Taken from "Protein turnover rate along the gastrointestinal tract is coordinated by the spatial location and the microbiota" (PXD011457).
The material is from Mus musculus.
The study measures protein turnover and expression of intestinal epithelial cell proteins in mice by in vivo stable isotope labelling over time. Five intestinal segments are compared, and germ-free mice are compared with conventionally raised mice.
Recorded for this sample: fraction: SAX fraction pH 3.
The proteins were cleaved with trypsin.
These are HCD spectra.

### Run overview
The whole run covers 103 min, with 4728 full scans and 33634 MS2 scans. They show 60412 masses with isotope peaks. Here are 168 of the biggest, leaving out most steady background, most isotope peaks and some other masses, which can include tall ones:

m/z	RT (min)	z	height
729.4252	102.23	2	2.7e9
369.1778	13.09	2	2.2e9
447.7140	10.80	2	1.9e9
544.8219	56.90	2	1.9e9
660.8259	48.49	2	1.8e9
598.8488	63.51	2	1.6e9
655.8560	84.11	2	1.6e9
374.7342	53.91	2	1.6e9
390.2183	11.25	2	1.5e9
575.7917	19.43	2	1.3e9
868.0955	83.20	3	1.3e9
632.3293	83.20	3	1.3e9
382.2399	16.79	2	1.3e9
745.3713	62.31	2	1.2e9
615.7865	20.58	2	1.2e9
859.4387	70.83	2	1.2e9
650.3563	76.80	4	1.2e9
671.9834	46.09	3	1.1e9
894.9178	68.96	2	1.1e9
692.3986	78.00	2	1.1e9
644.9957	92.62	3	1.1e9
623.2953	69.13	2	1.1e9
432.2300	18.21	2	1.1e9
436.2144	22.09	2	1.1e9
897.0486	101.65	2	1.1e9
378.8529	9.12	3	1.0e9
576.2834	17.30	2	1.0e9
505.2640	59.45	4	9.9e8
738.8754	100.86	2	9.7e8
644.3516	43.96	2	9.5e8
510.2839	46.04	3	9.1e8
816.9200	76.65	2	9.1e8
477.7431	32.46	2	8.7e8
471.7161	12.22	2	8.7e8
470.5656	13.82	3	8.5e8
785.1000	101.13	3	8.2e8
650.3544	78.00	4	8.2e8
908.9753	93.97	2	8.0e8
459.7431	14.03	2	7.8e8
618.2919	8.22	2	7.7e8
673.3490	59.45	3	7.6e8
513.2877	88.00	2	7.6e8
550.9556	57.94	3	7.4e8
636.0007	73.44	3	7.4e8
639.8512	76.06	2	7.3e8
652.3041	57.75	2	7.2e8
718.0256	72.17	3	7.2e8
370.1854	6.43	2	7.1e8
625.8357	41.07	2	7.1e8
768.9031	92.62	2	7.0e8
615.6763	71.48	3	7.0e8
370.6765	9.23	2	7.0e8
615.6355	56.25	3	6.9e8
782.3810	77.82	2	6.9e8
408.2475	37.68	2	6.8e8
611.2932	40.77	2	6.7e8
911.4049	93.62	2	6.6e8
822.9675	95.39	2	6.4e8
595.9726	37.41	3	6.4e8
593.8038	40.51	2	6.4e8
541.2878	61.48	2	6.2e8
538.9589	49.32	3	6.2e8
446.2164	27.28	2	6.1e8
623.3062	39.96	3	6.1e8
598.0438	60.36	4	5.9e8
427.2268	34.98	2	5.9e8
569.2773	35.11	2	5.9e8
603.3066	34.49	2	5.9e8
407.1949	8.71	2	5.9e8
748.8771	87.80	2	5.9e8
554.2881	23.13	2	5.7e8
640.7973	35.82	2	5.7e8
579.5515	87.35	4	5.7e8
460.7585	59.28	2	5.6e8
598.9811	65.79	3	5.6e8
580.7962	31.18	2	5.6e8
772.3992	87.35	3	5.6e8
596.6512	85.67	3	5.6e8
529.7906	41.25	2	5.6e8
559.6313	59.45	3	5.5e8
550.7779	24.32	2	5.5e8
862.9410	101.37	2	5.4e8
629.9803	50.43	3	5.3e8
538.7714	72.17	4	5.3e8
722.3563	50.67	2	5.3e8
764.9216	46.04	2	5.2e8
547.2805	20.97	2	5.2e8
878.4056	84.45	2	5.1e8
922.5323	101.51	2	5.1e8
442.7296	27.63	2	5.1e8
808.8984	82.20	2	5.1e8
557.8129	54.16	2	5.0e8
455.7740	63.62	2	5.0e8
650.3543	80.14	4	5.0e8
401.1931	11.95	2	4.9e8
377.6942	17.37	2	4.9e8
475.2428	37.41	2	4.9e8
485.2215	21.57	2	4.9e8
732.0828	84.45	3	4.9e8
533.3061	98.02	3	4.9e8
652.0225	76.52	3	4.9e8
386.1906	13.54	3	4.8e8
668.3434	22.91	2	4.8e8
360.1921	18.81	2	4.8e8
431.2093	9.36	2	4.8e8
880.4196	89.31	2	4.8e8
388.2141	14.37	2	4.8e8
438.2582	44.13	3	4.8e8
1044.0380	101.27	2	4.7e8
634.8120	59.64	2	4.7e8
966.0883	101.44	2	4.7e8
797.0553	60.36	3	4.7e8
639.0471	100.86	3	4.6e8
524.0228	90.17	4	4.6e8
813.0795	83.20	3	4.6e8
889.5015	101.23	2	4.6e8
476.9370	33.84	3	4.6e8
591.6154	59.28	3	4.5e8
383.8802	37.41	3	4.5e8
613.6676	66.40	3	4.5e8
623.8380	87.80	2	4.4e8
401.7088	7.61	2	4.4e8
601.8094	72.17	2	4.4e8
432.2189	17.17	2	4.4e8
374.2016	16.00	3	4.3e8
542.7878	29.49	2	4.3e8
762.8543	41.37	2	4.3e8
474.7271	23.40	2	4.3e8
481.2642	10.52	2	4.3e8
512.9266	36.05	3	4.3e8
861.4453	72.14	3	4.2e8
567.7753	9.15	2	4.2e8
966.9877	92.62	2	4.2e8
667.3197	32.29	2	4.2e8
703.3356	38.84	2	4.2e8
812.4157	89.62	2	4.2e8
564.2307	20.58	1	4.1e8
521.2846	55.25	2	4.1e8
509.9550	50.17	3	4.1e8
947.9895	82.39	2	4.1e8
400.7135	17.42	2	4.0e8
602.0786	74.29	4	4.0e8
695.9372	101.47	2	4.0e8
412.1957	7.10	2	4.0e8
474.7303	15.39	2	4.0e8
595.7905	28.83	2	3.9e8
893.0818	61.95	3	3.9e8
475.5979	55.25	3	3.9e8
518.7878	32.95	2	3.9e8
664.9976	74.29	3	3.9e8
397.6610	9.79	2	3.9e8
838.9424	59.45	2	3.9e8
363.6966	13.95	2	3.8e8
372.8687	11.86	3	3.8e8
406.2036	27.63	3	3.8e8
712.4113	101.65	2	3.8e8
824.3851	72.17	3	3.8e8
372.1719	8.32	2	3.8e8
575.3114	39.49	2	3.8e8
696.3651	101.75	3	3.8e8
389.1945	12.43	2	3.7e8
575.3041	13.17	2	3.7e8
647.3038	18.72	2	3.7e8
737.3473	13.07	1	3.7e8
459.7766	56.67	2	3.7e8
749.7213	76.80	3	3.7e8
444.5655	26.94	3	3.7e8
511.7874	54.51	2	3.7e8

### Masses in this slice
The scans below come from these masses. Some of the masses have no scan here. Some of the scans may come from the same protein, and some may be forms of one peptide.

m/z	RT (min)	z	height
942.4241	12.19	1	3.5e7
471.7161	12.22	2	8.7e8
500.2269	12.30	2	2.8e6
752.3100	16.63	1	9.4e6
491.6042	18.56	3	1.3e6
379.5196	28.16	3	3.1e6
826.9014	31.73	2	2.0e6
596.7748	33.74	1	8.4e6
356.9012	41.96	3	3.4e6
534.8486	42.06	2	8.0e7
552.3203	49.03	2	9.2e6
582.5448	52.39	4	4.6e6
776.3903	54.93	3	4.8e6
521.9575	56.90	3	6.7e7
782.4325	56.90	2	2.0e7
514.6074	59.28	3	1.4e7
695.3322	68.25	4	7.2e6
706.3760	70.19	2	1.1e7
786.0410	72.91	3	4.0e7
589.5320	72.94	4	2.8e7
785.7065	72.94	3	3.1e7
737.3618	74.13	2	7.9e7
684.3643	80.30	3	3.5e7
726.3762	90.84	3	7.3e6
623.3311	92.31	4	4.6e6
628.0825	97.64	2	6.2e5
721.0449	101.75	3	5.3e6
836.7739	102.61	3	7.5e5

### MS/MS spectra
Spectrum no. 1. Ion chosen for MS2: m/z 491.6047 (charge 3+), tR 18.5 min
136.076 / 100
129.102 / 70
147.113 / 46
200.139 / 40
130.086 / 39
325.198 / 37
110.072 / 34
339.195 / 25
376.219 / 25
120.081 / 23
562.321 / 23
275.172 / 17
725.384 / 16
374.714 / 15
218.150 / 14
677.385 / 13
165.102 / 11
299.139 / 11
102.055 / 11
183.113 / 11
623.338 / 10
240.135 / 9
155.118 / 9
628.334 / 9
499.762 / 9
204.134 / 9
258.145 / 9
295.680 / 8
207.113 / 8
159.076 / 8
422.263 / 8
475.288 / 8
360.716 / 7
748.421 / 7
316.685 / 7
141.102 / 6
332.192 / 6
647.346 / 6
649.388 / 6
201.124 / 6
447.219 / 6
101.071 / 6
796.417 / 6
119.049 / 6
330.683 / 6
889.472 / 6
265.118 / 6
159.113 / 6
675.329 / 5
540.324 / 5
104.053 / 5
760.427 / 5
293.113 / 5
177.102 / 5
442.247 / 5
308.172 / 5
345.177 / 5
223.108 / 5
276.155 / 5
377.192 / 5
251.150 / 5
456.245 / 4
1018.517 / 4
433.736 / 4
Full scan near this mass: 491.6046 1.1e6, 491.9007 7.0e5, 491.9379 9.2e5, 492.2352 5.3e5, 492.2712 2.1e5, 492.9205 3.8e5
Annotated peaks: imm H = 110.072; y1-H2O = 129.102; y1-NH3 = 130.086; imm Y = 136.076; y1 = 147.113; TG internal = 159.076; a2 = 200.139; y2-NH3 = 201.124; y2 = 218.150; y3-NH3 = 258.145; y3 = 275.172; b6-NH3²⁺ = 330.683; b6²⁺ = 339.195; SVTG internal = 345.177; b7²⁺ = 374.714; y4 = 376.219; b8²⁺ = 456.245; y5 = 475.288; b9²⁺ = 499.762; b5 = 540.324; y6 = 562.321; y12²⁺ = 623.338; b12²⁺ = 628.334; a6 = 649.388; b6 = 677.385; y7 = 725.384; b7 = 748.421; y8 = 796.417
Possible identities:
1. NLVRGHAYSVTGAK (0.99)
Protein: Calpain-1 catalytic subunit (Capn1, O35350)
Likely co-fragmented peptide: YYEEELERTNK (3+), giving y5 = 647.346; y6 = 760.427; y7 = 889.472; y8 = 1018.517

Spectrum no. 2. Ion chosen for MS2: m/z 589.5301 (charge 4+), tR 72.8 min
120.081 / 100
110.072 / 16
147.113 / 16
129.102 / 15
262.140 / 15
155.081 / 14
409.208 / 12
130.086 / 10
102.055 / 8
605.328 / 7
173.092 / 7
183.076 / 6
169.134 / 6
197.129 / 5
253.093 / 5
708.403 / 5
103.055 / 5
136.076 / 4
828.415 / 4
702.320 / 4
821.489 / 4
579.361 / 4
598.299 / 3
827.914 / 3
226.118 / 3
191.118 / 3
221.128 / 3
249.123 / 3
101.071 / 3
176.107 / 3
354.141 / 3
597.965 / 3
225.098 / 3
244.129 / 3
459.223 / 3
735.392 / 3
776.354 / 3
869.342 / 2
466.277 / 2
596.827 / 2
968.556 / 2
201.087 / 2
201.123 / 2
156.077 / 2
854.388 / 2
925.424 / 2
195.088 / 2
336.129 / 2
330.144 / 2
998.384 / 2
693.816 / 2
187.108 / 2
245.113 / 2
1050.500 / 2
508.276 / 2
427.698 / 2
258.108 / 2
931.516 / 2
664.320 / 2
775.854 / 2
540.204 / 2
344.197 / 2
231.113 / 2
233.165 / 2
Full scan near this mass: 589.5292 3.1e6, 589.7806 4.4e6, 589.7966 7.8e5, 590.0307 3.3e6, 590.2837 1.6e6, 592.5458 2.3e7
Annotated peaks: a1 = 102.055; imm H = 110.072; imm F = 120.081; y1-H2O = 129.102; y1-NH3 = 130.086; y1 = 147.113; PV-CO internal = 169.134; a2 = 173.092; b2-H2O = 183.076; HG internal = 195.088; PV internal = 197.129; b2 = 201.087; FT-CO internal = 221.128; DH-CO internal = 225.098; FT-H2O internal = 231.113; y2-H2O = 244.129; y2-NH3 = 245.113; FT internal = 249.123; DH internal = 253.093; y2 = 262.140; b3-H2O = 330.144; TDH-H2O internal = 336.129; VFP internal = 344.197; TDH internal = 354.141; y3 = 409.208; PVFD internal = 459.223; y4 = 508.276; y11²⁺ = 596.827; y16³⁺ = 597.965; y16³⁺ M+1 = 598.299; y5 = 605.328; y15²⁺ = 827.914; y15²⁺ M+1 = 828.415; b8-H2O = 869.342; b9-H2O = 998.384
Possible identities:
1. EAFTDHGEEFAGRGVFPVFDK (0.90)
Protein: unspecific monooxygenase (Cyp2c65, Q148B1)

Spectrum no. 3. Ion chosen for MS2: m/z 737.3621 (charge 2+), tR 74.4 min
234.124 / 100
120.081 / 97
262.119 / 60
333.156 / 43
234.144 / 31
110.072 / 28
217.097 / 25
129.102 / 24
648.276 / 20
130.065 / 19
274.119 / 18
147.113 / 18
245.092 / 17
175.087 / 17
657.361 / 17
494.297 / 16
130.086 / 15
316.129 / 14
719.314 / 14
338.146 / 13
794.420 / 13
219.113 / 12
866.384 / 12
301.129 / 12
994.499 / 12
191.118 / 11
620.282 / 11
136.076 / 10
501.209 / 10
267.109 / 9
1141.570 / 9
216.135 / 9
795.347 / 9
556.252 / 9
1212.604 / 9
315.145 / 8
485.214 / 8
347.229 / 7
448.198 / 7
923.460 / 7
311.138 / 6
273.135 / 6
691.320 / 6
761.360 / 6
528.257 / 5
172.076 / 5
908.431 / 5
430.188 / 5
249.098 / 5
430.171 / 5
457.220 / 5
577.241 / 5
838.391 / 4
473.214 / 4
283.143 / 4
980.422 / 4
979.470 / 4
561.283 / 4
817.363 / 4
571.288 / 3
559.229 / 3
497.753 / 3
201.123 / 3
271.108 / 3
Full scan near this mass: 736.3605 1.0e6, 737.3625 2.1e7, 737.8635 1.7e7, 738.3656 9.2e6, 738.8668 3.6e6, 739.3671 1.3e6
Annotated peaks: imm H = 110.072; imm F = 120.081; y1-H2O = 129.102; y1-NH3 = 130.086; imm Y = 136.076; y1 = 147.113; FA-CO internal = 191.118; LS internal = 201.123; y2-H2O = 216.135; FA internal = 219.113; a2 = 234.124; y2 = 234.144; b2-NH3 = 245.092; EH-H2O internal = 249.098; b2 = 262.119; EH internal = 267.109; HY-CO internal = 273.135; YF-CO internal = 283.143; HY internal = 301.129; YF internal = 311.138; b3-H2O = 315.145; b3-NH3 = 316.129; b3 = 333.156; AEH internal = 338.146; y3 = 347.229; EHY internal = 430.171; HYF internal = 448.198; FAEH internal = 485.214; y4 = 494.297; y8²⁺ = 497.753; AEHY internal = 501.209; HYFL internal = 561.283; y9²⁺ = 571.288; EHYF internal = 577.241; y5 = 657.361; y6 = 794.420; b7 = 817.363; y7 = 923.460; b8 = 980.422; y8 = 994.499; y9 = 1141.570; y10 = 1212.604
Possible identities:
1. NFAFAEHYFLSK (0.99)
Protein: unspecific monooxygenase (Cyp2c65, Q148B1)

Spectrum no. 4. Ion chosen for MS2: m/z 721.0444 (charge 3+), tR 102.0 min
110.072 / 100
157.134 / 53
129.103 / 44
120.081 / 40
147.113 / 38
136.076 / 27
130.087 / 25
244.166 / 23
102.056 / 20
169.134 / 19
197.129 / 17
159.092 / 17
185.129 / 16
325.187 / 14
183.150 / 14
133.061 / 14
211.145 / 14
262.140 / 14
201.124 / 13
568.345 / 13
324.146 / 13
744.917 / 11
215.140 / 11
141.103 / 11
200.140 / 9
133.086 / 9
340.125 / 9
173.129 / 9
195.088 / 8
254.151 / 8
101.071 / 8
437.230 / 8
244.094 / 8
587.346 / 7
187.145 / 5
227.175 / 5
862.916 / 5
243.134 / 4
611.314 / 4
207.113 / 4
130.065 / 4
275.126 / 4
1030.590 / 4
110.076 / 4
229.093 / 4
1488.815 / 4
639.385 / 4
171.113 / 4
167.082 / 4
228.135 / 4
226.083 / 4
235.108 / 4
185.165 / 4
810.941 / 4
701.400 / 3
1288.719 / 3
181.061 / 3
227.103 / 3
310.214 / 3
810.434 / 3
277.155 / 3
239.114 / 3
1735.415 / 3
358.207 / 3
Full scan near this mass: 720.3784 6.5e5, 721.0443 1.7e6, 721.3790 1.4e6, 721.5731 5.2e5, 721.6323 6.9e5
Annotated peaks: imm E = 102.056; y1-H2O = 129.103; y1-NH3 = 130.087; y1 = 147.113; a2 = 157.134; b2 = 185.129; y2 = 262.140; y10²⁺ = 587.346; y12²⁺ = 701.400; y13²⁺ = 744.917; y14²⁺ = 810.434; y14²⁺ M+1 = 810.941; y11 = 1288.719; y13 = 1488.815
Possible identities:
1. ALENNMSLDEIVRLTSIDK (0.90)
Protein: Carbamoyl-phosphate synthase [ammonia], mitochondrial (Cps1, Q8C196)

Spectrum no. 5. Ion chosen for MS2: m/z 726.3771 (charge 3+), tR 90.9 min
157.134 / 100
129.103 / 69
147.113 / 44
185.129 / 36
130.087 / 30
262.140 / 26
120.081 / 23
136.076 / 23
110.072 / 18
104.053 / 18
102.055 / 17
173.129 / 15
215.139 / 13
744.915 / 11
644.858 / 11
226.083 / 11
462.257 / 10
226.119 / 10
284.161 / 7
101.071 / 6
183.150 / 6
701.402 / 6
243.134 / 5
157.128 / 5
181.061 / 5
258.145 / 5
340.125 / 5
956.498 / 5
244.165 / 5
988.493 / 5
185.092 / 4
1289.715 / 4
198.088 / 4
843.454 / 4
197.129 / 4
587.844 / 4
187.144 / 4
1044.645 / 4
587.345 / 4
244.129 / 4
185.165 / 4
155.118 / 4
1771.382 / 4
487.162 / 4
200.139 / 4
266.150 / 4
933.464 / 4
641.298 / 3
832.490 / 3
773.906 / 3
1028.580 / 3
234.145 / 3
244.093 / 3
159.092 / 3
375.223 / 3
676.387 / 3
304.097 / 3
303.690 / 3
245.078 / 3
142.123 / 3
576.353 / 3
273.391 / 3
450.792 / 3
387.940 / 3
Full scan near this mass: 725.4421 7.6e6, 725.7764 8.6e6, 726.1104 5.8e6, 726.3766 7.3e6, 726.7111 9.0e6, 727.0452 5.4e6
Compared with scan 4, this peptide measures about 16.00 Da heavier. Shared peaks include that scan's b2, y1, y2, y10²⁺, y12²⁺ and y13²⁺.
Annotated peaks: imm E = 102.055; imm M = 104.053; y1-H2O = 129.103; y1-NH3 = 130.087; y1 = 147.113; a2 = 157.134; b2 = 185.129; LT-CO internal = 187.144; LT-H2O internal = 197.129; LT internal = 215.139; EN-H2O internal = 226.083; LE internal = 243.134; EN internal = 244.093; y2-H2O = 244.129; DE internal = 245.078; y2 = 262.140; y3 = 375.223; y4 = 462.257; y10²⁺ = 587.345; y10²⁺ M+1 = 587.844; y11²⁺ = 644.858; y6 = 676.387; y12²⁺ = 701.402; y13²⁺ = 744.915; y7 = 832.490; y17-NH3²⁺ = 988.493; y9 = 1044.645
Possible identities:
1. ALENNM(ox)SLDEIVRLTSIDK (0.99)
Protein: Carbamoyl-phosphate synthase [ammonia], mitochondrial (Cps1, Q8C196)

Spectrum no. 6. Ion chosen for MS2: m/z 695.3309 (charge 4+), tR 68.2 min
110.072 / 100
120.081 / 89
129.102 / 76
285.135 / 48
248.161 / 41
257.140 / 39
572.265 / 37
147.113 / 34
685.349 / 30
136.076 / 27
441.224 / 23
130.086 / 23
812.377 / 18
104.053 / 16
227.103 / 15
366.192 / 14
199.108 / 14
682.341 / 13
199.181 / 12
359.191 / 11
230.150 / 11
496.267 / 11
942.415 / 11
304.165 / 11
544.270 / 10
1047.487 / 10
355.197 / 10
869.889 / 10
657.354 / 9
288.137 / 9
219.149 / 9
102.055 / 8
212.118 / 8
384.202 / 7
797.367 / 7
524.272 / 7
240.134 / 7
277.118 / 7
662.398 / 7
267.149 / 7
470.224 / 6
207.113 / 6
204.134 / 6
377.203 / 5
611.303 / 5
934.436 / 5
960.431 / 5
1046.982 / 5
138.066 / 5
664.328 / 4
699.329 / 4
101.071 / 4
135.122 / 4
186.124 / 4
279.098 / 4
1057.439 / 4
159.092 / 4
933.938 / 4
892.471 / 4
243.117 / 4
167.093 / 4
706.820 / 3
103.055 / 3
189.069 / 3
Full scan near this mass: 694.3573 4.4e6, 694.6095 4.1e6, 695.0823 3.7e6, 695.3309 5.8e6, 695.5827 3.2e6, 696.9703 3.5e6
Annotated peaks: imm E = 102.055; imm M = 104.053; imm H = 110.072; imm F = 120.081; y1-H2O = 129.102; y1-NH3 = 130.086; imm Y = 136.076; y1 = 147.113; GM internal = 189.069; PE-CO internal = 199.108; PE internal = 227.103; y2-H2O = 230.150; y2 = 248.161; a2 = 257.140; FE internal = 277.118; YD internal = 279.098; b2 = 285.135; VGM internal = 288.137; FVG internal = 304.165; PEK internal = 355.197; y3-H2O = 359.191; b3-H2O = 366.192; y3 = 377.203; b3 = 384.202; b4 = 441.224; PEKD internal = 470.224; y4 = 524.272; a5 = 544.270; b5 = 572.265; y5 = 611.303; a6 = 657.354; y6-H2O = 664.328; y6 = 682.341; b6 = 685.349; b17³⁺ = 699.329; y7 = 797.367; y13²⁺ = 812.377; y14²⁺ = 869.889; y15²⁺ = 933.938; y15²⁺ M+1 = 934.436; y8-H2O = 942.415; y8 = 960.431; y17²⁺ = 1046.982; y17²⁺ M+1 = 1047.487
Possible identities:
1. HFVGMLPEKDC(cam)RYALYDASFETK with an M+1 precursor (0.99)
Protein: Destrin (Dstn, Q9R0P5)

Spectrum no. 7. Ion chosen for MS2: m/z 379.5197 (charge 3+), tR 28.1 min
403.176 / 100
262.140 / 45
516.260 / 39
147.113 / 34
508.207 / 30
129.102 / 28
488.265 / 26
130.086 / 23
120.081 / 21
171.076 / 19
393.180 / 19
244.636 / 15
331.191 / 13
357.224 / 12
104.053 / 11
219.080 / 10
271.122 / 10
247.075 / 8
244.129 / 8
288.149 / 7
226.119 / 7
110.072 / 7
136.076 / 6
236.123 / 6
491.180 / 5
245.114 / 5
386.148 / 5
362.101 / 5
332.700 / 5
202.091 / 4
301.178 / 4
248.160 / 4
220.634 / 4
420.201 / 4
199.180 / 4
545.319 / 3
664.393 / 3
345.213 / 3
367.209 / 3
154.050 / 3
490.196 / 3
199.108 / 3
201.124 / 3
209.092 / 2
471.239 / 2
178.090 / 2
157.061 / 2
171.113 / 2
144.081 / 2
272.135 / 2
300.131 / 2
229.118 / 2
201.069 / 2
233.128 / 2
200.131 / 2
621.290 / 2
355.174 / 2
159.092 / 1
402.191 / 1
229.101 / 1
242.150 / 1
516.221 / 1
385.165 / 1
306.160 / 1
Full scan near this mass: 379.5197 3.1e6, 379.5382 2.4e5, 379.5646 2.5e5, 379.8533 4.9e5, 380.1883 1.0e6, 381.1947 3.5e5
Annotated peaks: imm M = 104.053; y1-H2O = 129.102; y1-NH3 = 130.086; y1 = 147.113; DI-CO internal = 201.124; b3²⁺ = 202.091; N(deam)M-CO internal = 219.080; DI internal = 229.118; y2-H2O = 244.129; y2-NH3 = 245.114; N(deam)M internal = 247.075; y2 = 262.140; b2-NH3 = 271.122; RD internal = 272.135; b2 = 288.149; N(deam)MD internal = 362.101; b3-H2O = 385.165; b3-NH3 = 386.148; y3 = 393.180; b3 = 403.176; a4 = 488.265; y4-H2O = 490.196; y4-NH3 = 491.180; y4 = 508.207; b4 = 516.260; y5 = 621.290
Possible identities:
1. MRDILN(deam)MDK (0.99)
Protein: Carbamoyl-phosphate synthase [ammonia], mitochondrial (Cps1, Q8C196)

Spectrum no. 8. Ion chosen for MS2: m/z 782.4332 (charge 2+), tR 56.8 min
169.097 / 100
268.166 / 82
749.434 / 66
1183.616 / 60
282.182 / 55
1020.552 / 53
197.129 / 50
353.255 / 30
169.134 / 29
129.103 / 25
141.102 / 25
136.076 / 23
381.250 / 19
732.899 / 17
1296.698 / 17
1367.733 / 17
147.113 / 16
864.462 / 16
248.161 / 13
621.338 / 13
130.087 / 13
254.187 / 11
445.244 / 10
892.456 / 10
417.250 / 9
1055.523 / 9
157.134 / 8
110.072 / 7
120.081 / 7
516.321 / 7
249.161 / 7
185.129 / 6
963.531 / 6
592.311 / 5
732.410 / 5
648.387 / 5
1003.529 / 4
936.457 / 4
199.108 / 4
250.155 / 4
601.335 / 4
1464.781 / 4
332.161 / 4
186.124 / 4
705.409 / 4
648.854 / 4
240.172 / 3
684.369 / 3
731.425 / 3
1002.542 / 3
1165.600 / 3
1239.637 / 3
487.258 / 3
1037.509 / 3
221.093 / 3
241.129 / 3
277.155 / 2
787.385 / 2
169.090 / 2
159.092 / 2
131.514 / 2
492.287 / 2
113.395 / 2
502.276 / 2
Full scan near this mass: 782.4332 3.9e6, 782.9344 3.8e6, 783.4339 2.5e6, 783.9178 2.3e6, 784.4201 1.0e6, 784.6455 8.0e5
Annotated peaks: y1-H2O = 129.103; y1-NH3 = 130.087; imm Y = 136.076; PA-CO internal = 141.102; y1 = 147.113; AI-CO internal = 157.134; PA internal = 169.097; a2 = 169.134; AI internal = 185.129; b2 = 197.129; YG internal = 221.093; a3 = 240.172; y2 = 248.161; IY-CO internal = 249.161; b3-H2O = 250.155; b3 = 268.166; IY internal = 277.155; PAI internal = 282.182; a4 = 353.255; b4 = 381.250; PAIY internal = 445.244; y4 = 492.287; y10²⁺ = 592.311; b6 = 601.335; y5 = 648.387; y11²⁺ = 648.854; y12²⁺ = 684.369; y6-H2O = 731.425; y6-NH3 = 732.410; y13²⁺ = 732.899; y6 = 749.434; y7 = 864.462; y8 = 963.531; y9-H2O = 1002.542; y9-NH3 = 1003.529; y9 = 1020.552; y10-H2O = 1165.600; y10 = 1183.616; y11 = 1296.698; y12 = 1367.733; y13 = 1464.781
Possible identities:
1. VPAIYGVDTRMLTK (0.99)
Protein: Carbamoyl-phosphate synthase [ammonia], mitochondrial (Cps1, Q8C196)

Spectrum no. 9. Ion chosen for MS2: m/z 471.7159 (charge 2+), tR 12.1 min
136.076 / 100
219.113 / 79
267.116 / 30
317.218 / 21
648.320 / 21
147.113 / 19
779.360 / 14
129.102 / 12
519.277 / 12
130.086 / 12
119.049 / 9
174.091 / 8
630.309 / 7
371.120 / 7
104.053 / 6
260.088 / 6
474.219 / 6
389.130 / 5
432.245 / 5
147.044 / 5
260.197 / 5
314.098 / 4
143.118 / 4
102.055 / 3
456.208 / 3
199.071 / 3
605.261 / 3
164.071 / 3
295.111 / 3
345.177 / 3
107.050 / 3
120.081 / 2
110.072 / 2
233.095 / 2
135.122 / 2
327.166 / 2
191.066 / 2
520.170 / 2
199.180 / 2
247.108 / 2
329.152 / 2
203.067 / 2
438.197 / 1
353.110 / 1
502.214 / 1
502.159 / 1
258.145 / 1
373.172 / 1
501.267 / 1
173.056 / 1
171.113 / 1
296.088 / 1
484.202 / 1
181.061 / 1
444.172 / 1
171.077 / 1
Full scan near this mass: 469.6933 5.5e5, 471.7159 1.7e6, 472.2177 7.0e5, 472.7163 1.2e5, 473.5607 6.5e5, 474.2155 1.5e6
Annotated peaks: imm E = 102.055; imm M = 104.053; y1-H2O = 129.102; y1-NH3 = 130.086; imm Y = 136.076; GI-CO internal = 143.118; y1 = 147.113; GI internal = 171.113; DG internal = 173.056; SD internal = 203.067; SDG internal = 260.088; y2 = 260.197; a2 = 267.116; b2 = 295.111; y3 = 317.218; SDGI internal = 373.172; ESDG internal = 389.130; y4 = 432.245; y5-H2O = 501.267; y5 = 519.277; y6-H2O = 630.309; y6 = 648.320; y7 = 779.360
Possible identities:
1. YMESDGIK (0.99)
Protein: Carbamoyl-phosphate synthase [ammonia], mitochondrial (Cps1, Q8C196)

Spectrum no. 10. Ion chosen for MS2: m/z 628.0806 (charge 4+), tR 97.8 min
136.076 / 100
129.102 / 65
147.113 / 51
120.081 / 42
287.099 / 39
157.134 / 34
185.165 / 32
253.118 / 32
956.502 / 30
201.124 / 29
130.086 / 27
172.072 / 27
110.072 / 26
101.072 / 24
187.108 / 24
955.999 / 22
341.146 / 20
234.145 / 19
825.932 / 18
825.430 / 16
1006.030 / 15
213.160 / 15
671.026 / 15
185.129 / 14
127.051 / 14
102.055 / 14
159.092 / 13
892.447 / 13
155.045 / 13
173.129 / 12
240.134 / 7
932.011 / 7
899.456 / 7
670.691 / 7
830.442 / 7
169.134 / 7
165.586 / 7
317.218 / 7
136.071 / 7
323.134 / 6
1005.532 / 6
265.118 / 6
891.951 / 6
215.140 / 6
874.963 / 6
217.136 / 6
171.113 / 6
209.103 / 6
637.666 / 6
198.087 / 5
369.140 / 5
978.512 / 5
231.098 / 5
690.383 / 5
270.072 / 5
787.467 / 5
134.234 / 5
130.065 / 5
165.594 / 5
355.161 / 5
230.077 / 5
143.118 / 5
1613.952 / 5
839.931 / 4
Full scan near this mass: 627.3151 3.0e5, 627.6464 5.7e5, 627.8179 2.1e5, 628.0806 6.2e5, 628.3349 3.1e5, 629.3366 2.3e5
Annotated peaks: imm E = 102.055; imm F = 120.081; y1-H2O = 129.102; y1-NH3 = 130.086; y1 = 147.113; b2-NH3 = 155.045; b2 = 172.072; y2 = 234.145; b3-NH3 = 270.072; b3 = 287.099; b4-NH3 = 369.140; y16³⁺ = 637.666; y17³⁺ = 670.691; y17³⁺ M+1 = 671.026; y14-H2O²⁺ = 825.932; y15²⁺ = 899.456; y16²⁺ = 955.999; y16²⁺ M+1 = 956.502; y17²⁺ = 1005.532; y17²⁺ M+1 = 1006.030
Possible identities:
1. GNDVLVIEC(cam)NLRASRSFPFVSK with an M+1 precursor (0.90)
Protein: Carbamoyl-phosphate synthase [ammonia], mitochondrial (Cps1, Q8C196)

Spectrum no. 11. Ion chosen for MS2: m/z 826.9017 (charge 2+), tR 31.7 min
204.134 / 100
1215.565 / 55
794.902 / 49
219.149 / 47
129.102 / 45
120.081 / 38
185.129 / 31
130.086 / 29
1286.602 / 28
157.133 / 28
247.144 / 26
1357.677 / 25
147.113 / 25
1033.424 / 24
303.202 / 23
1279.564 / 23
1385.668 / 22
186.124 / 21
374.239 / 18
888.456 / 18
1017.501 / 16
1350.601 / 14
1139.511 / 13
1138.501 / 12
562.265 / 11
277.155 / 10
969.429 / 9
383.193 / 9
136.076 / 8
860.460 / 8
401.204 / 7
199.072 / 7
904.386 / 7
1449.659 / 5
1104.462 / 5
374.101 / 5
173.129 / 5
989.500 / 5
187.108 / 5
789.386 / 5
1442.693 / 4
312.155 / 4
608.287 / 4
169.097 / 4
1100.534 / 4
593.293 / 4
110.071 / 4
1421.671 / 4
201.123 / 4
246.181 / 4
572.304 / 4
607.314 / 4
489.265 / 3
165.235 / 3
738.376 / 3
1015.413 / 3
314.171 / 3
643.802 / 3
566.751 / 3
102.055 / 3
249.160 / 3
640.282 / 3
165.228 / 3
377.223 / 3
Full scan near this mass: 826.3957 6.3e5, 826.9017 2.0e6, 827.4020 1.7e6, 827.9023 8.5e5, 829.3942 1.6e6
Annotated peaks: imm E = 102.055; imm F = 120.081; y1-H2O = 129.102; y1-NH3 = 130.086; y1 = 147.113; y2-H2O = 186.124; y2-NH3 = 187.108; y2 = 204.134; a2 = 219.149; b2 = 247.144; y3 = 303.202; y4 = 374.239; y5 = 489.265; y6-CH4SO = 572.304; b11²⁺ = 640.282; b7 = 789.386; p-CH4SO²⁺ = 794.902; a8 = 860.460; b8 = 888.456; a9 = 989.500; b9 = 1017.501; b10-CH4SO = 1100.534; b11-CH4SO = 1215.565; b11 = 1279.564; b12-CH4SO = 1286.602; b12 = 1350.601; b13-CH4SO = 1385.668; a13 = 1421.671; b14-CH4SO = 1442.693; b13 = 1449.659
Possible identities:
1. FVEGAREVEM(ox)DAVGK (0.99)
Protein: Carbamoyl-phosphate synthase [ammonia], mitochondrial (Cps1, Q8C196)

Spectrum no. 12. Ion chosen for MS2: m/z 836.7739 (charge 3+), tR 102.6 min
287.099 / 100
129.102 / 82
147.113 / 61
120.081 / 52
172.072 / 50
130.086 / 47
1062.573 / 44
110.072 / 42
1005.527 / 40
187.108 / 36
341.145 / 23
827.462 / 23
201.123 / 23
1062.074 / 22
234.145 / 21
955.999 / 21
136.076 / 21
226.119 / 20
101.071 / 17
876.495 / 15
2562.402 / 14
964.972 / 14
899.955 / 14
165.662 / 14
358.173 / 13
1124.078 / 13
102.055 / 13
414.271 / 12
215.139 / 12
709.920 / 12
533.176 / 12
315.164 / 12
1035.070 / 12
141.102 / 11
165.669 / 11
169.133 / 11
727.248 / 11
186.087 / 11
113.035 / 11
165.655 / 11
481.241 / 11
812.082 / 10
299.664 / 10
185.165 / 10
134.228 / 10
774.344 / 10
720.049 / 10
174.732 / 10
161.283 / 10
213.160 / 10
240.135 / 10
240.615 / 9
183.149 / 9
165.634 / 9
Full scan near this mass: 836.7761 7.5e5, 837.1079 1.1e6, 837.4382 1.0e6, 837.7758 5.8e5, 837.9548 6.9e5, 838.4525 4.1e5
Annotated peaks: imm E = 102.055; imm F = 120.081; y1-H2O = 129.102; y1-NH3 = 130.086; y1 = 147.113; b2 = 172.072; y2 = 234.145; b3 = 287.099; b5-H2O = 481.241; y16²⁺ = 955.999; y17²⁺ = 1005.527; y18²⁺ = 1062.074; y18²⁺ M+1 = 1062.573
Possible identities:
1. GNDVLVIEC(cam)NLRASRSFPFVSK (0.90)
Protein: Carbamoyl-phosphate synthase [ammonia], mitochondrial (Cps1, Q8C196)

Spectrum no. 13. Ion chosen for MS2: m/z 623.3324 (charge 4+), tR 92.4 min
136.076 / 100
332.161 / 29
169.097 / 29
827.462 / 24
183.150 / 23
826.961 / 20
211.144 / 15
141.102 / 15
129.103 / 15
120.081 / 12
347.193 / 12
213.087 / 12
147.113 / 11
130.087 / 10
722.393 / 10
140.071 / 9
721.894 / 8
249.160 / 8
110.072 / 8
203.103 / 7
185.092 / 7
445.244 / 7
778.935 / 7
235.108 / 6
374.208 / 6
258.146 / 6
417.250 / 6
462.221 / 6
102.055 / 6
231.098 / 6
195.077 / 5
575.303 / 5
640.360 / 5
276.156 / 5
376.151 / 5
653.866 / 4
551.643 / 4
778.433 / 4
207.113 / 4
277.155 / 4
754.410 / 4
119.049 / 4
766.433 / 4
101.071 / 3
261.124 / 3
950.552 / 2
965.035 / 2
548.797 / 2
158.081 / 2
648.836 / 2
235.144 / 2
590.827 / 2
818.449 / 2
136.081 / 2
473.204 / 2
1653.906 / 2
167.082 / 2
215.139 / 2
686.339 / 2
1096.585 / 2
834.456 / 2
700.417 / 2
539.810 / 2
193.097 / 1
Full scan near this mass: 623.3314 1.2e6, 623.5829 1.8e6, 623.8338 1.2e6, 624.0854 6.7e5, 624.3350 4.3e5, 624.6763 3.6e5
Annotated peaks: imm Q = 101.071; a1 = 102.055; imm H = 110.072; y1-H2O = 129.103; y1-NH3 = 130.087; imm Y = 136.076; PA-CO internal = 141.102; y1 = 147.113; PA internal = 169.097; LP-CO internal = 183.150; a2 = 203.103; AY-CO internal = 207.113; LP internal = 211.144; b2-H2O = 213.087; b2 = 231.098; AY internal = 235.108; YL-CO internal = 249.160; y2-H2O = 258.146; YP internal = 261.124; y2 = 276.156; YL internal = 277.155; YPA internal = 332.161; y3 = 347.193; YLP internal = 374.208; b3-H2O = 376.151; PAYL internal = 445.244; y4 = 462.221; b4-H2O = 473.204; y14³⁺ = 551.643; y5 = 575.303; y10²⁺ = 590.827; y11²⁺ = 640.360; y6-NH3 = 686.339; PLYVAR internal = 700.417; y12²⁺ = 721.894; y12²⁺ M+1 = 722.393; y13²⁺ = 778.433; y13²⁺ M+1 = 778.935; y14-NH3²⁺ = 818.449; y14²⁺ = 826.961; y14²⁺ M+1 = 827.462; y16²⁺ = 965.035
Possible identities:
1. ETYPAYLPLYVARLHQLDAEK (0.99)
Protein: Tripeptidyl-peptidase 2 (Tpp2, Q64514)

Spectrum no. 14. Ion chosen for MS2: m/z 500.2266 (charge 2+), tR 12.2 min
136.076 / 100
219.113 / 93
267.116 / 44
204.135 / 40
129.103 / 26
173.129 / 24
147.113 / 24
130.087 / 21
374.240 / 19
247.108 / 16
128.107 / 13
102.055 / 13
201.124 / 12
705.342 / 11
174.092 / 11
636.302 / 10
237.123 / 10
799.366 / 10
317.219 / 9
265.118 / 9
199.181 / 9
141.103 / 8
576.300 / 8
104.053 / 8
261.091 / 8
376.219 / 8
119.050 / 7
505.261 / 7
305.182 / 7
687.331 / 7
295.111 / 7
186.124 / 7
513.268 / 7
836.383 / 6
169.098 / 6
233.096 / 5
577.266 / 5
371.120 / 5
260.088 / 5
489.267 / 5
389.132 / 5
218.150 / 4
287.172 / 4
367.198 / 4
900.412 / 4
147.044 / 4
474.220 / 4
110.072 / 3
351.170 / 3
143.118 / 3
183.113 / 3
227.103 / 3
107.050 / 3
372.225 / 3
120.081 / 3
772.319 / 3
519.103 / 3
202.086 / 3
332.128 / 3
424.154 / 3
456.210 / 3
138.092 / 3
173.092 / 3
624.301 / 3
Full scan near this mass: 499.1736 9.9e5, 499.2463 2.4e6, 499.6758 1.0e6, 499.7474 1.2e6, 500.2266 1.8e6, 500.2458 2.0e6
Annotated peaks: imm E = 102.055; imm M = 104.053; y1-H2O = 129.103; y1-NH3 = 130.087; imm Y = 136.076; y1 = 147.113; a2 = 267.116; b2 = 295.111; y3 = 317.219; ESD(cam)-H2O internal = 371.120; ESD(cam) internal = 389.132; b3 = 424.154; y4 = 489.267; y5 = 576.300; y6-H2O = 687.331; y6 = 705.342; y7 = 836.383
Possible identities:
1. YMESD(cam)GIK (0.35)
2. YMESDGIK(cam) (0.05)
Protein: Carbamoyl-phosphate synthase [ammonia], mitochondrial (Cps1, Q8C196), if the peptide is right

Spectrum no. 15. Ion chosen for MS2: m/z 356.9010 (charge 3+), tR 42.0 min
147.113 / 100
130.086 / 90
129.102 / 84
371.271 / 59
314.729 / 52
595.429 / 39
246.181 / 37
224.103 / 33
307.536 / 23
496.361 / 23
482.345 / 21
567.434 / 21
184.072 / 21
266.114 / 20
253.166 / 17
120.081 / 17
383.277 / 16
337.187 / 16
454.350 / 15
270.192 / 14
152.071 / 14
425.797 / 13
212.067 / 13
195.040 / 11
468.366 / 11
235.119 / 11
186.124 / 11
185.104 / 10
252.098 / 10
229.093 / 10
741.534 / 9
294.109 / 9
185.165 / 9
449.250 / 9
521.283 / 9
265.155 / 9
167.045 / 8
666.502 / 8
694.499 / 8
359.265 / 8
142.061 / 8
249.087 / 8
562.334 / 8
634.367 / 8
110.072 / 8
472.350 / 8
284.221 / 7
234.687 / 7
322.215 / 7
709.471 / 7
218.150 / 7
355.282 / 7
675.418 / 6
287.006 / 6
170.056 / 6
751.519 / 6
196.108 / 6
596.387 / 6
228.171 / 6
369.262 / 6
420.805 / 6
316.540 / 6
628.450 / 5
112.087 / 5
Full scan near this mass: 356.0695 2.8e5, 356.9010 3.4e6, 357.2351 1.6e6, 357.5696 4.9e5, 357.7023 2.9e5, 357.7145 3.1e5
Annotated peaks: imm R-NH3 = 112.087; y1-H2O = 129.102; y1-NH3 = 130.086; y1 = 147.113; b2-NH3 = 212.067; y2-H2O = 228.171; b2 = 229.093; y2 = 246.181; y5²⁺ = 314.729; y3 = 359.265; VIR internal = 369.262; y6²⁺ = 371.271; IRL internal = 383.277; y7²⁺ = 420.805; y4 = 472.350; VIRL internal = 482.345; IRLL internal = 496.361; y5 = 628.450; y6 = 741.534
Possible identities:
1. NNVIRLLVK (0.99)
Protein: Carbamoyl-phosphate synthase [ammonia], mitochondrial (Cps1, Q8C196)

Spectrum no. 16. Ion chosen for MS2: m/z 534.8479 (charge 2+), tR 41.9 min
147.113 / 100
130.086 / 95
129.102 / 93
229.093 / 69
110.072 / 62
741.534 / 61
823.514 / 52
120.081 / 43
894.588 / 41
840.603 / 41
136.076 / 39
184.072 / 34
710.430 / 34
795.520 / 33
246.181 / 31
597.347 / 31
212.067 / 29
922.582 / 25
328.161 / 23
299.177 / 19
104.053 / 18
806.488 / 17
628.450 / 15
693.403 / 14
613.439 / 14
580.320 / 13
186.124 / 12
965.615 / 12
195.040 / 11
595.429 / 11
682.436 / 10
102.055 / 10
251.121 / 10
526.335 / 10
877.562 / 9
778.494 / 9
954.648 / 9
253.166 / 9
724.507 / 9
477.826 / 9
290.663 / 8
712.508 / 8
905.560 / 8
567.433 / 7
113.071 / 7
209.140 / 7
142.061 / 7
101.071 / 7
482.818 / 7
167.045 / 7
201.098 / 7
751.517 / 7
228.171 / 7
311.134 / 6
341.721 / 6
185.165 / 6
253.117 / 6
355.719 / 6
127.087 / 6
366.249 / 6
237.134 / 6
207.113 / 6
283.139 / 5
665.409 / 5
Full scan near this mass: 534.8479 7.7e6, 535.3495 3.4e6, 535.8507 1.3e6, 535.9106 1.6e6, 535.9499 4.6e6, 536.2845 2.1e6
The same neutral mass as scan 15, at another charge and at about the same time. The peaks in common include scan 15's b2, y1, y2, y5 and y6.
Annotated peaks: y1-H2O = 129.102; y1-NH3 = 130.086; y1 = 147.113; a2 = 201.098; b2-NH3 = 212.067; y2-H2O = 228.171; b2 = 229.093; y2 = 246.181; b5-NH3²⁺ = 290.663; b5²⁺ = 299.177; b3-NH3 = 311.134; b3 = 328.161; b6²⁺ = 355.719; y8²⁺ = 477.826; p-NH3²⁺ = 526.335; b5-NH3 = 580.320; b5 = 597.347; y5 = 628.450; a6 = 682.436; b6-NH3 = 693.403; b6 = 710.430; y6-NH3 = 724.507; y6 = 741.534; a7 = 795.520; b7-NH3 = 806.488; b7 = 823.514; y7 = 840.603; a8 = 894.588; b8-NH3 = 905.560; b8 = 922.582; y8 = 954.648
Possible identities:
1. NNVIRLLVK (0.99)
Protein: Carbamoyl-phosphate synthase [ammonia], mitochondrial (Cps1, Q8C196)

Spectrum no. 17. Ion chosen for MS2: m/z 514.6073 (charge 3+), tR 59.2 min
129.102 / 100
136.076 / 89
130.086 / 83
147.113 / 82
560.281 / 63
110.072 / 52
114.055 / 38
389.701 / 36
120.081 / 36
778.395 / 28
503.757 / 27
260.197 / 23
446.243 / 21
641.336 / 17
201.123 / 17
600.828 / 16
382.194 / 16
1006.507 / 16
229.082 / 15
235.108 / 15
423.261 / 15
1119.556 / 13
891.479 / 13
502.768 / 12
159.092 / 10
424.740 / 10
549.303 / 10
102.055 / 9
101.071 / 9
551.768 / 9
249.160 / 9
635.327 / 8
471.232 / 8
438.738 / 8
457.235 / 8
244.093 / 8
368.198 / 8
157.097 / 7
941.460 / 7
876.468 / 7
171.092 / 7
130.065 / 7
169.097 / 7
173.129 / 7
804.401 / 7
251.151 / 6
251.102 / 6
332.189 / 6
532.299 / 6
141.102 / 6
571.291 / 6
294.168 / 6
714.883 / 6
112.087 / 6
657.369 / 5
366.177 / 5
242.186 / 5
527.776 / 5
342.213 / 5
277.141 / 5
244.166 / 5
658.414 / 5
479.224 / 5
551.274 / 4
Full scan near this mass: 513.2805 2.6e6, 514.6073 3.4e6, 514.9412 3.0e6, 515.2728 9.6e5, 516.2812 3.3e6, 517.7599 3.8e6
Annotated peaks: imm Q = 101.071; imm H = 110.072; imm R-NH3 = 112.087; b1 = 114.055; y1-H2O = 129.102; y1-NH3 = 130.086; imm Y = 136.076; y1 = 147.113; b2 = 229.082; y2-H2O = 242.186; QD internal = 244.093; LH internal = 251.151; y2 = 260.197; HR internal = 294.168; DLH internal = 366.177; b6²⁺ = 382.194; y3 = 423.261; b7²⁺ = 438.738; b4 = 479.224; b8²⁺ = 502.768; y8²⁺ = 532.299; b9-H2O²⁺ = 551.274; b9-NH3²⁺ = 551.768; b9²⁺ = 560.281; y9²⁺ = 600.828; b5 = 635.327; y10²⁺ = 657.369; y11²⁺ = 714.883; b7 = 876.468; b9 = 1119.556
Possible identities:
1. (ac)-ADLHRQLQDYLK (0.99)
Protein: Vesicle transport protein SFT2C (Sft2d3, Q9CSV6)

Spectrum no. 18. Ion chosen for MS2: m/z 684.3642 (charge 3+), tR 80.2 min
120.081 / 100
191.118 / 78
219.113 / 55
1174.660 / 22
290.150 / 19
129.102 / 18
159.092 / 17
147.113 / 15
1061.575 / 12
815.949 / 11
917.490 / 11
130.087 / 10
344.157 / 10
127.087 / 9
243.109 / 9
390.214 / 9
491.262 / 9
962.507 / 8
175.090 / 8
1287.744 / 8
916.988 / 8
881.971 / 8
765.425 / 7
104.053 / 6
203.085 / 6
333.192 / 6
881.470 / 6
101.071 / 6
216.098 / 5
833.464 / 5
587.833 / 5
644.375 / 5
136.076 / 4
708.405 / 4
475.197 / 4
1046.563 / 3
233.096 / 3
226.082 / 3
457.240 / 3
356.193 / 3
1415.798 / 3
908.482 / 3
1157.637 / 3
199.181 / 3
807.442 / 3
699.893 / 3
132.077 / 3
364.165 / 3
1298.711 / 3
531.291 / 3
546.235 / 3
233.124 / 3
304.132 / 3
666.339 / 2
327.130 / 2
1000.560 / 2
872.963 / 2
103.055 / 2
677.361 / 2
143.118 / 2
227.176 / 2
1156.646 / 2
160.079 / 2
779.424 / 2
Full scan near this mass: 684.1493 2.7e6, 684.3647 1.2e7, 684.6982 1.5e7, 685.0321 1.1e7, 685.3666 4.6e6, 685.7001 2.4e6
Annotated peaks: imm Q = 101.071; imm M = 104.053; imm F = 120.081; y1-H2O = 129.102; y1-NH3 = 130.087; y1 = 147.113; imm W = 159.092; AM-CO internal = 175.090; a2 = 191.118; IL-CO internal = 199.181; AM internal = 203.085; TN internal = 216.098; b2 = 219.113; IL internal = 227.176; MT internal = 233.096; NQ internal = 243.109; b3 = 290.150; AMT internal = 304.132; y2 = 333.192; TNQ internal = 344.157; NQI internal = 356.193; y3 = 390.214; TNQI internal = 457.240; MTNQ internal = 475.197; y4 = 491.262; y9²⁺ = 531.291; y10²⁺ = 587.833; y11²⁺ = 644.375; y6 = 677.361; y12-NH3²⁺ = 699.893; y12²⁺ = 708.405; y13²⁺ = 765.425; y14-NH3²⁺ = 807.442; y14²⁺ = 815.949; y7 = 833.464; y15-NH3²⁺ = 872.963; y15²⁺ = 881.470; y15²⁺ M+1 = 881.971; y16-NH3²⁺ = 908.482; y16²⁺ = 916.988; y16²⁺ M+1 = 917.490; y8 = 962.507; y9 = 1061.575; y10-H2O = 1156.646; y10-NH3 = 1157.637; y10 = 1174.660; y11 = 1287.744; y12 = 1415.798
Possible identities:
1. AFAMTNQILVERSVTGWK (0.99)
Protein: Carbamoyl-phosphate synthase [ammonia], mitochondrial (Cps1, Q8C196)

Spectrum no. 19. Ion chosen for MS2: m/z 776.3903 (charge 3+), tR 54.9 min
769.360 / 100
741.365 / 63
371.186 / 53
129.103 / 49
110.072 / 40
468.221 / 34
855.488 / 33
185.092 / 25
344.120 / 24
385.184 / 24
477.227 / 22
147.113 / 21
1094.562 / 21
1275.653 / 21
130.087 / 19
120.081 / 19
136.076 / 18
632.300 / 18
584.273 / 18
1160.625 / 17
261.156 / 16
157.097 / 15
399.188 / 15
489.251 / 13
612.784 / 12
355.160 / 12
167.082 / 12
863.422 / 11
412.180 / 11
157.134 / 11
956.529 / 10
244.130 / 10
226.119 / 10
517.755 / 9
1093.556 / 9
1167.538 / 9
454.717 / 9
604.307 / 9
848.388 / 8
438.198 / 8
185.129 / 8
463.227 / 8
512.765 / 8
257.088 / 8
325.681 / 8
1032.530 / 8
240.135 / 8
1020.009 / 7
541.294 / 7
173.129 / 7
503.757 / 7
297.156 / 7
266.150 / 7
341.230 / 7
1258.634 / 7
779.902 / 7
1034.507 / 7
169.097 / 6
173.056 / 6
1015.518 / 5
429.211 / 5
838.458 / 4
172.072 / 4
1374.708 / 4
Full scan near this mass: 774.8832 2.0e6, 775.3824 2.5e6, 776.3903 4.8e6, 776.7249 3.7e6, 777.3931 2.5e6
Annotated peaks: imm H = 110.072; imm F = 120.081; y1-H2O = 129.103; y1-NH3 = 130.087; y1 = 147.113; PS-CO internal = 157.097; a2 = 157.134; PS-H2O internal = 167.082; DG internal = 173.056; PS internal = 185.092; b2 = 185.129; y2-NH3 = 244.130; y2 = 261.156; b3 = 341.230; b6²⁺ = 385.184; PSVD internal = 399.188; b8-H2O²⁺ = 468.221; b8²⁺ = 477.227; y4 = 489.251; b9-H2O²⁺ = 517.755; b10²⁺ = 584.273; a5 = 604.307; b11²⁺ = 612.784; b5 = 632.300; a6 = 741.365; b6 = 769.360; y14²⁺ = 779.902; y7-NH3 = 838.458; y7 = 855.488; b15²⁺ = 863.422; y8 = 956.529; b9-H2O = 1034.507; y10 = 1160.625; b10 = 1167.538; y11-NH3 = 1258.634; y11 = 1275.653; y12 = 1374.708
Possible identities:
1. ALRMC(cam)HPSVDGFTPRLPMNK (0.99)
Protein: Carbamoyl-phosphate synthase [ammonia], mitochondrial (Cps1, Q8C196)

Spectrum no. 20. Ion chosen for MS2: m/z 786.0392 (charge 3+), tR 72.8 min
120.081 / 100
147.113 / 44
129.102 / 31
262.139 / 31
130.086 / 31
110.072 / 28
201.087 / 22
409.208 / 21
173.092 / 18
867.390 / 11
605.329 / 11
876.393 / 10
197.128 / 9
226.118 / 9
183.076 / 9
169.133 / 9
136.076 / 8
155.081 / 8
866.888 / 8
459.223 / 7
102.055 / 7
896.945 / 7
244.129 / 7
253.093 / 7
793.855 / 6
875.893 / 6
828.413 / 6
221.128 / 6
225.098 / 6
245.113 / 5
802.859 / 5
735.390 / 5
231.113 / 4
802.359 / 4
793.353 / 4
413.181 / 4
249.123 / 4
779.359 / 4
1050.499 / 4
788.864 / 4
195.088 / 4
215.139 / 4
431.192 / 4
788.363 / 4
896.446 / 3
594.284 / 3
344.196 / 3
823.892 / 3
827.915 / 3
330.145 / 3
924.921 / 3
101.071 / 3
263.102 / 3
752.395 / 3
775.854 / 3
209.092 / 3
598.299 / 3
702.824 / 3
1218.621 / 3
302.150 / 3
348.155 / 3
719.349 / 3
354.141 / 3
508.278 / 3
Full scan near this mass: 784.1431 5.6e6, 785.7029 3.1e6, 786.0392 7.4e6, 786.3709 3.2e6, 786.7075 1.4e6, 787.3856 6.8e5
Annotated peaks: a1 = 102.055; imm H = 110.072; imm F = 120.081; y1-H2O = 129.102; y1-NH3 = 130.086; y1 = 147.113; PV-CO internal = 169.133; a2 = 173.092; b2-H2O = 183.076; HG internal = 195.088; PV internal = 197.128; b2 = 201.087; FT-CO internal = 221.128; DH-CO internal = 225.098; FT-H2O internal = 231.113; y2-H2O = 244.129; y2-NH3 = 245.113; FT internal = 249.123; DH internal = 253.093; y2 = 262.139; FD internal = 263.102; b3-H2O = 330.145; VFP internal = 344.196; b3 = 348.155; TDH internal = 354.141; y3 = 409.208; b4-H2O = 431.192; PVFD internal = 459.223; y4 = 508.278; y5 = 605.329; y6 = 752.395; b15-H2O²⁺ = 793.353; b15-H2O²⁺ M+1 = 793.855; b15²⁺ = 802.359; b15²⁺ M+1 = 802.859; y15²⁺ = 827.915; y15²⁺ M+1 = 828.413; b16-H2O²⁺ = 866.888; b16-H2O²⁺ M+1 = 867.390; b16²⁺ = 875.893; b16²⁺ M+1 = 876.393; y16²⁺ = 896.446; y16²⁺ M+1 = 896.945
Possible identities:
1. EAFTDHGEEFAGRGVFPVFDK with an M+1 precursor (0.90)
Protein: unspecific monooxygenase (Cyp2c65, Q148B1)

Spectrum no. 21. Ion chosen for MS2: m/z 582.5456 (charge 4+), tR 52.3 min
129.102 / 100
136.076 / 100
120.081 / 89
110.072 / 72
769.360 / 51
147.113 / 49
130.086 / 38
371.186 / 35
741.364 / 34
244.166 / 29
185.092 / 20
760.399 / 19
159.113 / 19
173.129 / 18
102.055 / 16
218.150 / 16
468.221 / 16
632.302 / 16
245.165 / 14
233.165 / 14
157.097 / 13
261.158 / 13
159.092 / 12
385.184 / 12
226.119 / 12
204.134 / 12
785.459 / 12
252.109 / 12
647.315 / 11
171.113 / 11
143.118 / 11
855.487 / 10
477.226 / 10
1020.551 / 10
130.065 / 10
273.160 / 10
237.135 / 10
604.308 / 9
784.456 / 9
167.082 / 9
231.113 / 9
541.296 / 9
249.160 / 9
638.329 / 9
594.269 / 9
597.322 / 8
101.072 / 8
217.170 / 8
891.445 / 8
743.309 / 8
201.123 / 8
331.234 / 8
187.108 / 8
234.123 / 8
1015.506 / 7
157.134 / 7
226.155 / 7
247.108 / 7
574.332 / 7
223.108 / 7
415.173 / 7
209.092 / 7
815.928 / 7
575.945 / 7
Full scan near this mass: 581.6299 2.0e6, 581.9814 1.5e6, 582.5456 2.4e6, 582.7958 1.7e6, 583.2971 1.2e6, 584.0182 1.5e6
Same neutral mass as scan 19, at another charge, but 3 min earlier. Recurring here: scan 19's b5, b6, b6²⁺, b8²⁺, y1, y2 and y7.
Annotated peaks: imm H = 110.072; imm F = 120.081; y1-H2O = 129.102; y1-NH3 = 130.086; y1 = 147.113; a2 = 157.134; y2 = 261.158; b6²⁺ = 385.184; b8-H2O²⁺ = 468.221; b8²⁺ = 477.226; b15³⁺ = 575.945; a5 = 604.308; b5 = 632.302; y11²⁺ = 638.329; a6 = 741.364; b6 = 769.360; y7 = 855.487
Possible identities:
1. ALRMC(cam)HPSVDGFTPRLPMNK (0.90)
Protein: Carbamoyl-phosphate synthase [ammonia], mitochondrial (Cps1, Q8C196)

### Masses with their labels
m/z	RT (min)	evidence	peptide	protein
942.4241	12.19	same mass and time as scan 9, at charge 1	YMESDGIK	Cps1
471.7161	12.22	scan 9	YMESDGIK	Cps1
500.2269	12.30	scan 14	YMESD(cam)GIK (only a guess)	Cps1, if the peptide is right
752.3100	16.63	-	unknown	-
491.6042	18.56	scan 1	NLVRGHAYSVTGAK	Capn1
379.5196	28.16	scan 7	MRDILN(deam)MDK	Cps1
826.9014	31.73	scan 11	FVEGAREVEM(ox)DAVGK	Cps1
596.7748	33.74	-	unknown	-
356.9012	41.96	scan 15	NNVIRLLVK	Cps1
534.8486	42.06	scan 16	NNVIRLLVK	Cps1
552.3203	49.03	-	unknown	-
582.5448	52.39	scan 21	ALRMC(cam)HPSVDGFTPRLPMNK	Cps1
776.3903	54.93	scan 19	ALRMC(cam)HPSVDGFTPRLPMNK	Cps1
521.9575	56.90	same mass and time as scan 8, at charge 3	VPAIYGVDTRMLTK	Cps1
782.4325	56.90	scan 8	VPAIYGVDTRMLTK	Cps1
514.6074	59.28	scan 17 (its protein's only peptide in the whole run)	(ac)-ADLHRQLQDYLK	Sft2d3 (rests on one peptide)
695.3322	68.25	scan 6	HFVGMLPEKDC(cam)RYALYDASFETK with an M+1 precursor	Dstn
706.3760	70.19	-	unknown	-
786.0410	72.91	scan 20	EAFTDHGEEFAGRGVFPVFDK with an M+1 precursor	Cyp2c65
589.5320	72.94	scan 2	EAFTDHGEEFAGRGVFPVFDK	Cyp2c65
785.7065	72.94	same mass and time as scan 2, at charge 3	EAFTDHGEEFAGRGVFPVFDK	Cyp2c65
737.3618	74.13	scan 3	NFAFAEHYFLSK	Cyp2c65
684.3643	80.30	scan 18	AFAMTNQILVERSVTGWK	Cps1
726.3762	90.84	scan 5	ALENNM(ox)SLDEIVRLTSIDK	Cps1
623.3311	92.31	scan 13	ETYPAYLPLYVARLHQLDAEK	Tpp2
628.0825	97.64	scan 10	GNDVLVIEC(cam)NLRASRSFPFVSK with an M+1 precursor	Cps1
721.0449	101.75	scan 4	ALENNMSLDEIVRLTSIDK	Cps1
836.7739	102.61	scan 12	GNDVLVIEC(cam)NLRASRSFPFVSK	Cps1

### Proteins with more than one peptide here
- Scans 2, 3 and 20: 2 peptides of unspecific monooxygenase (Cyp2c65, Q148B1). These scans cover residues 85-105 and 236-247 of its 490 residues.
- Scans 4, 5, 7, 8, 9, 10, 11, 12, 15, 16, 18, 19 and 21: 9 peptides of Carbamoyl-phosphate synthase [ammonia], mitochondrial (Cps1, Q8C196). These scans cover residues 120-127, 158-171, 229-237, 613-630, 812-831, 857-875, 881-889, 1169-1183 and 1248-1269 of its 1500 residues. Scan 14 may belong here too.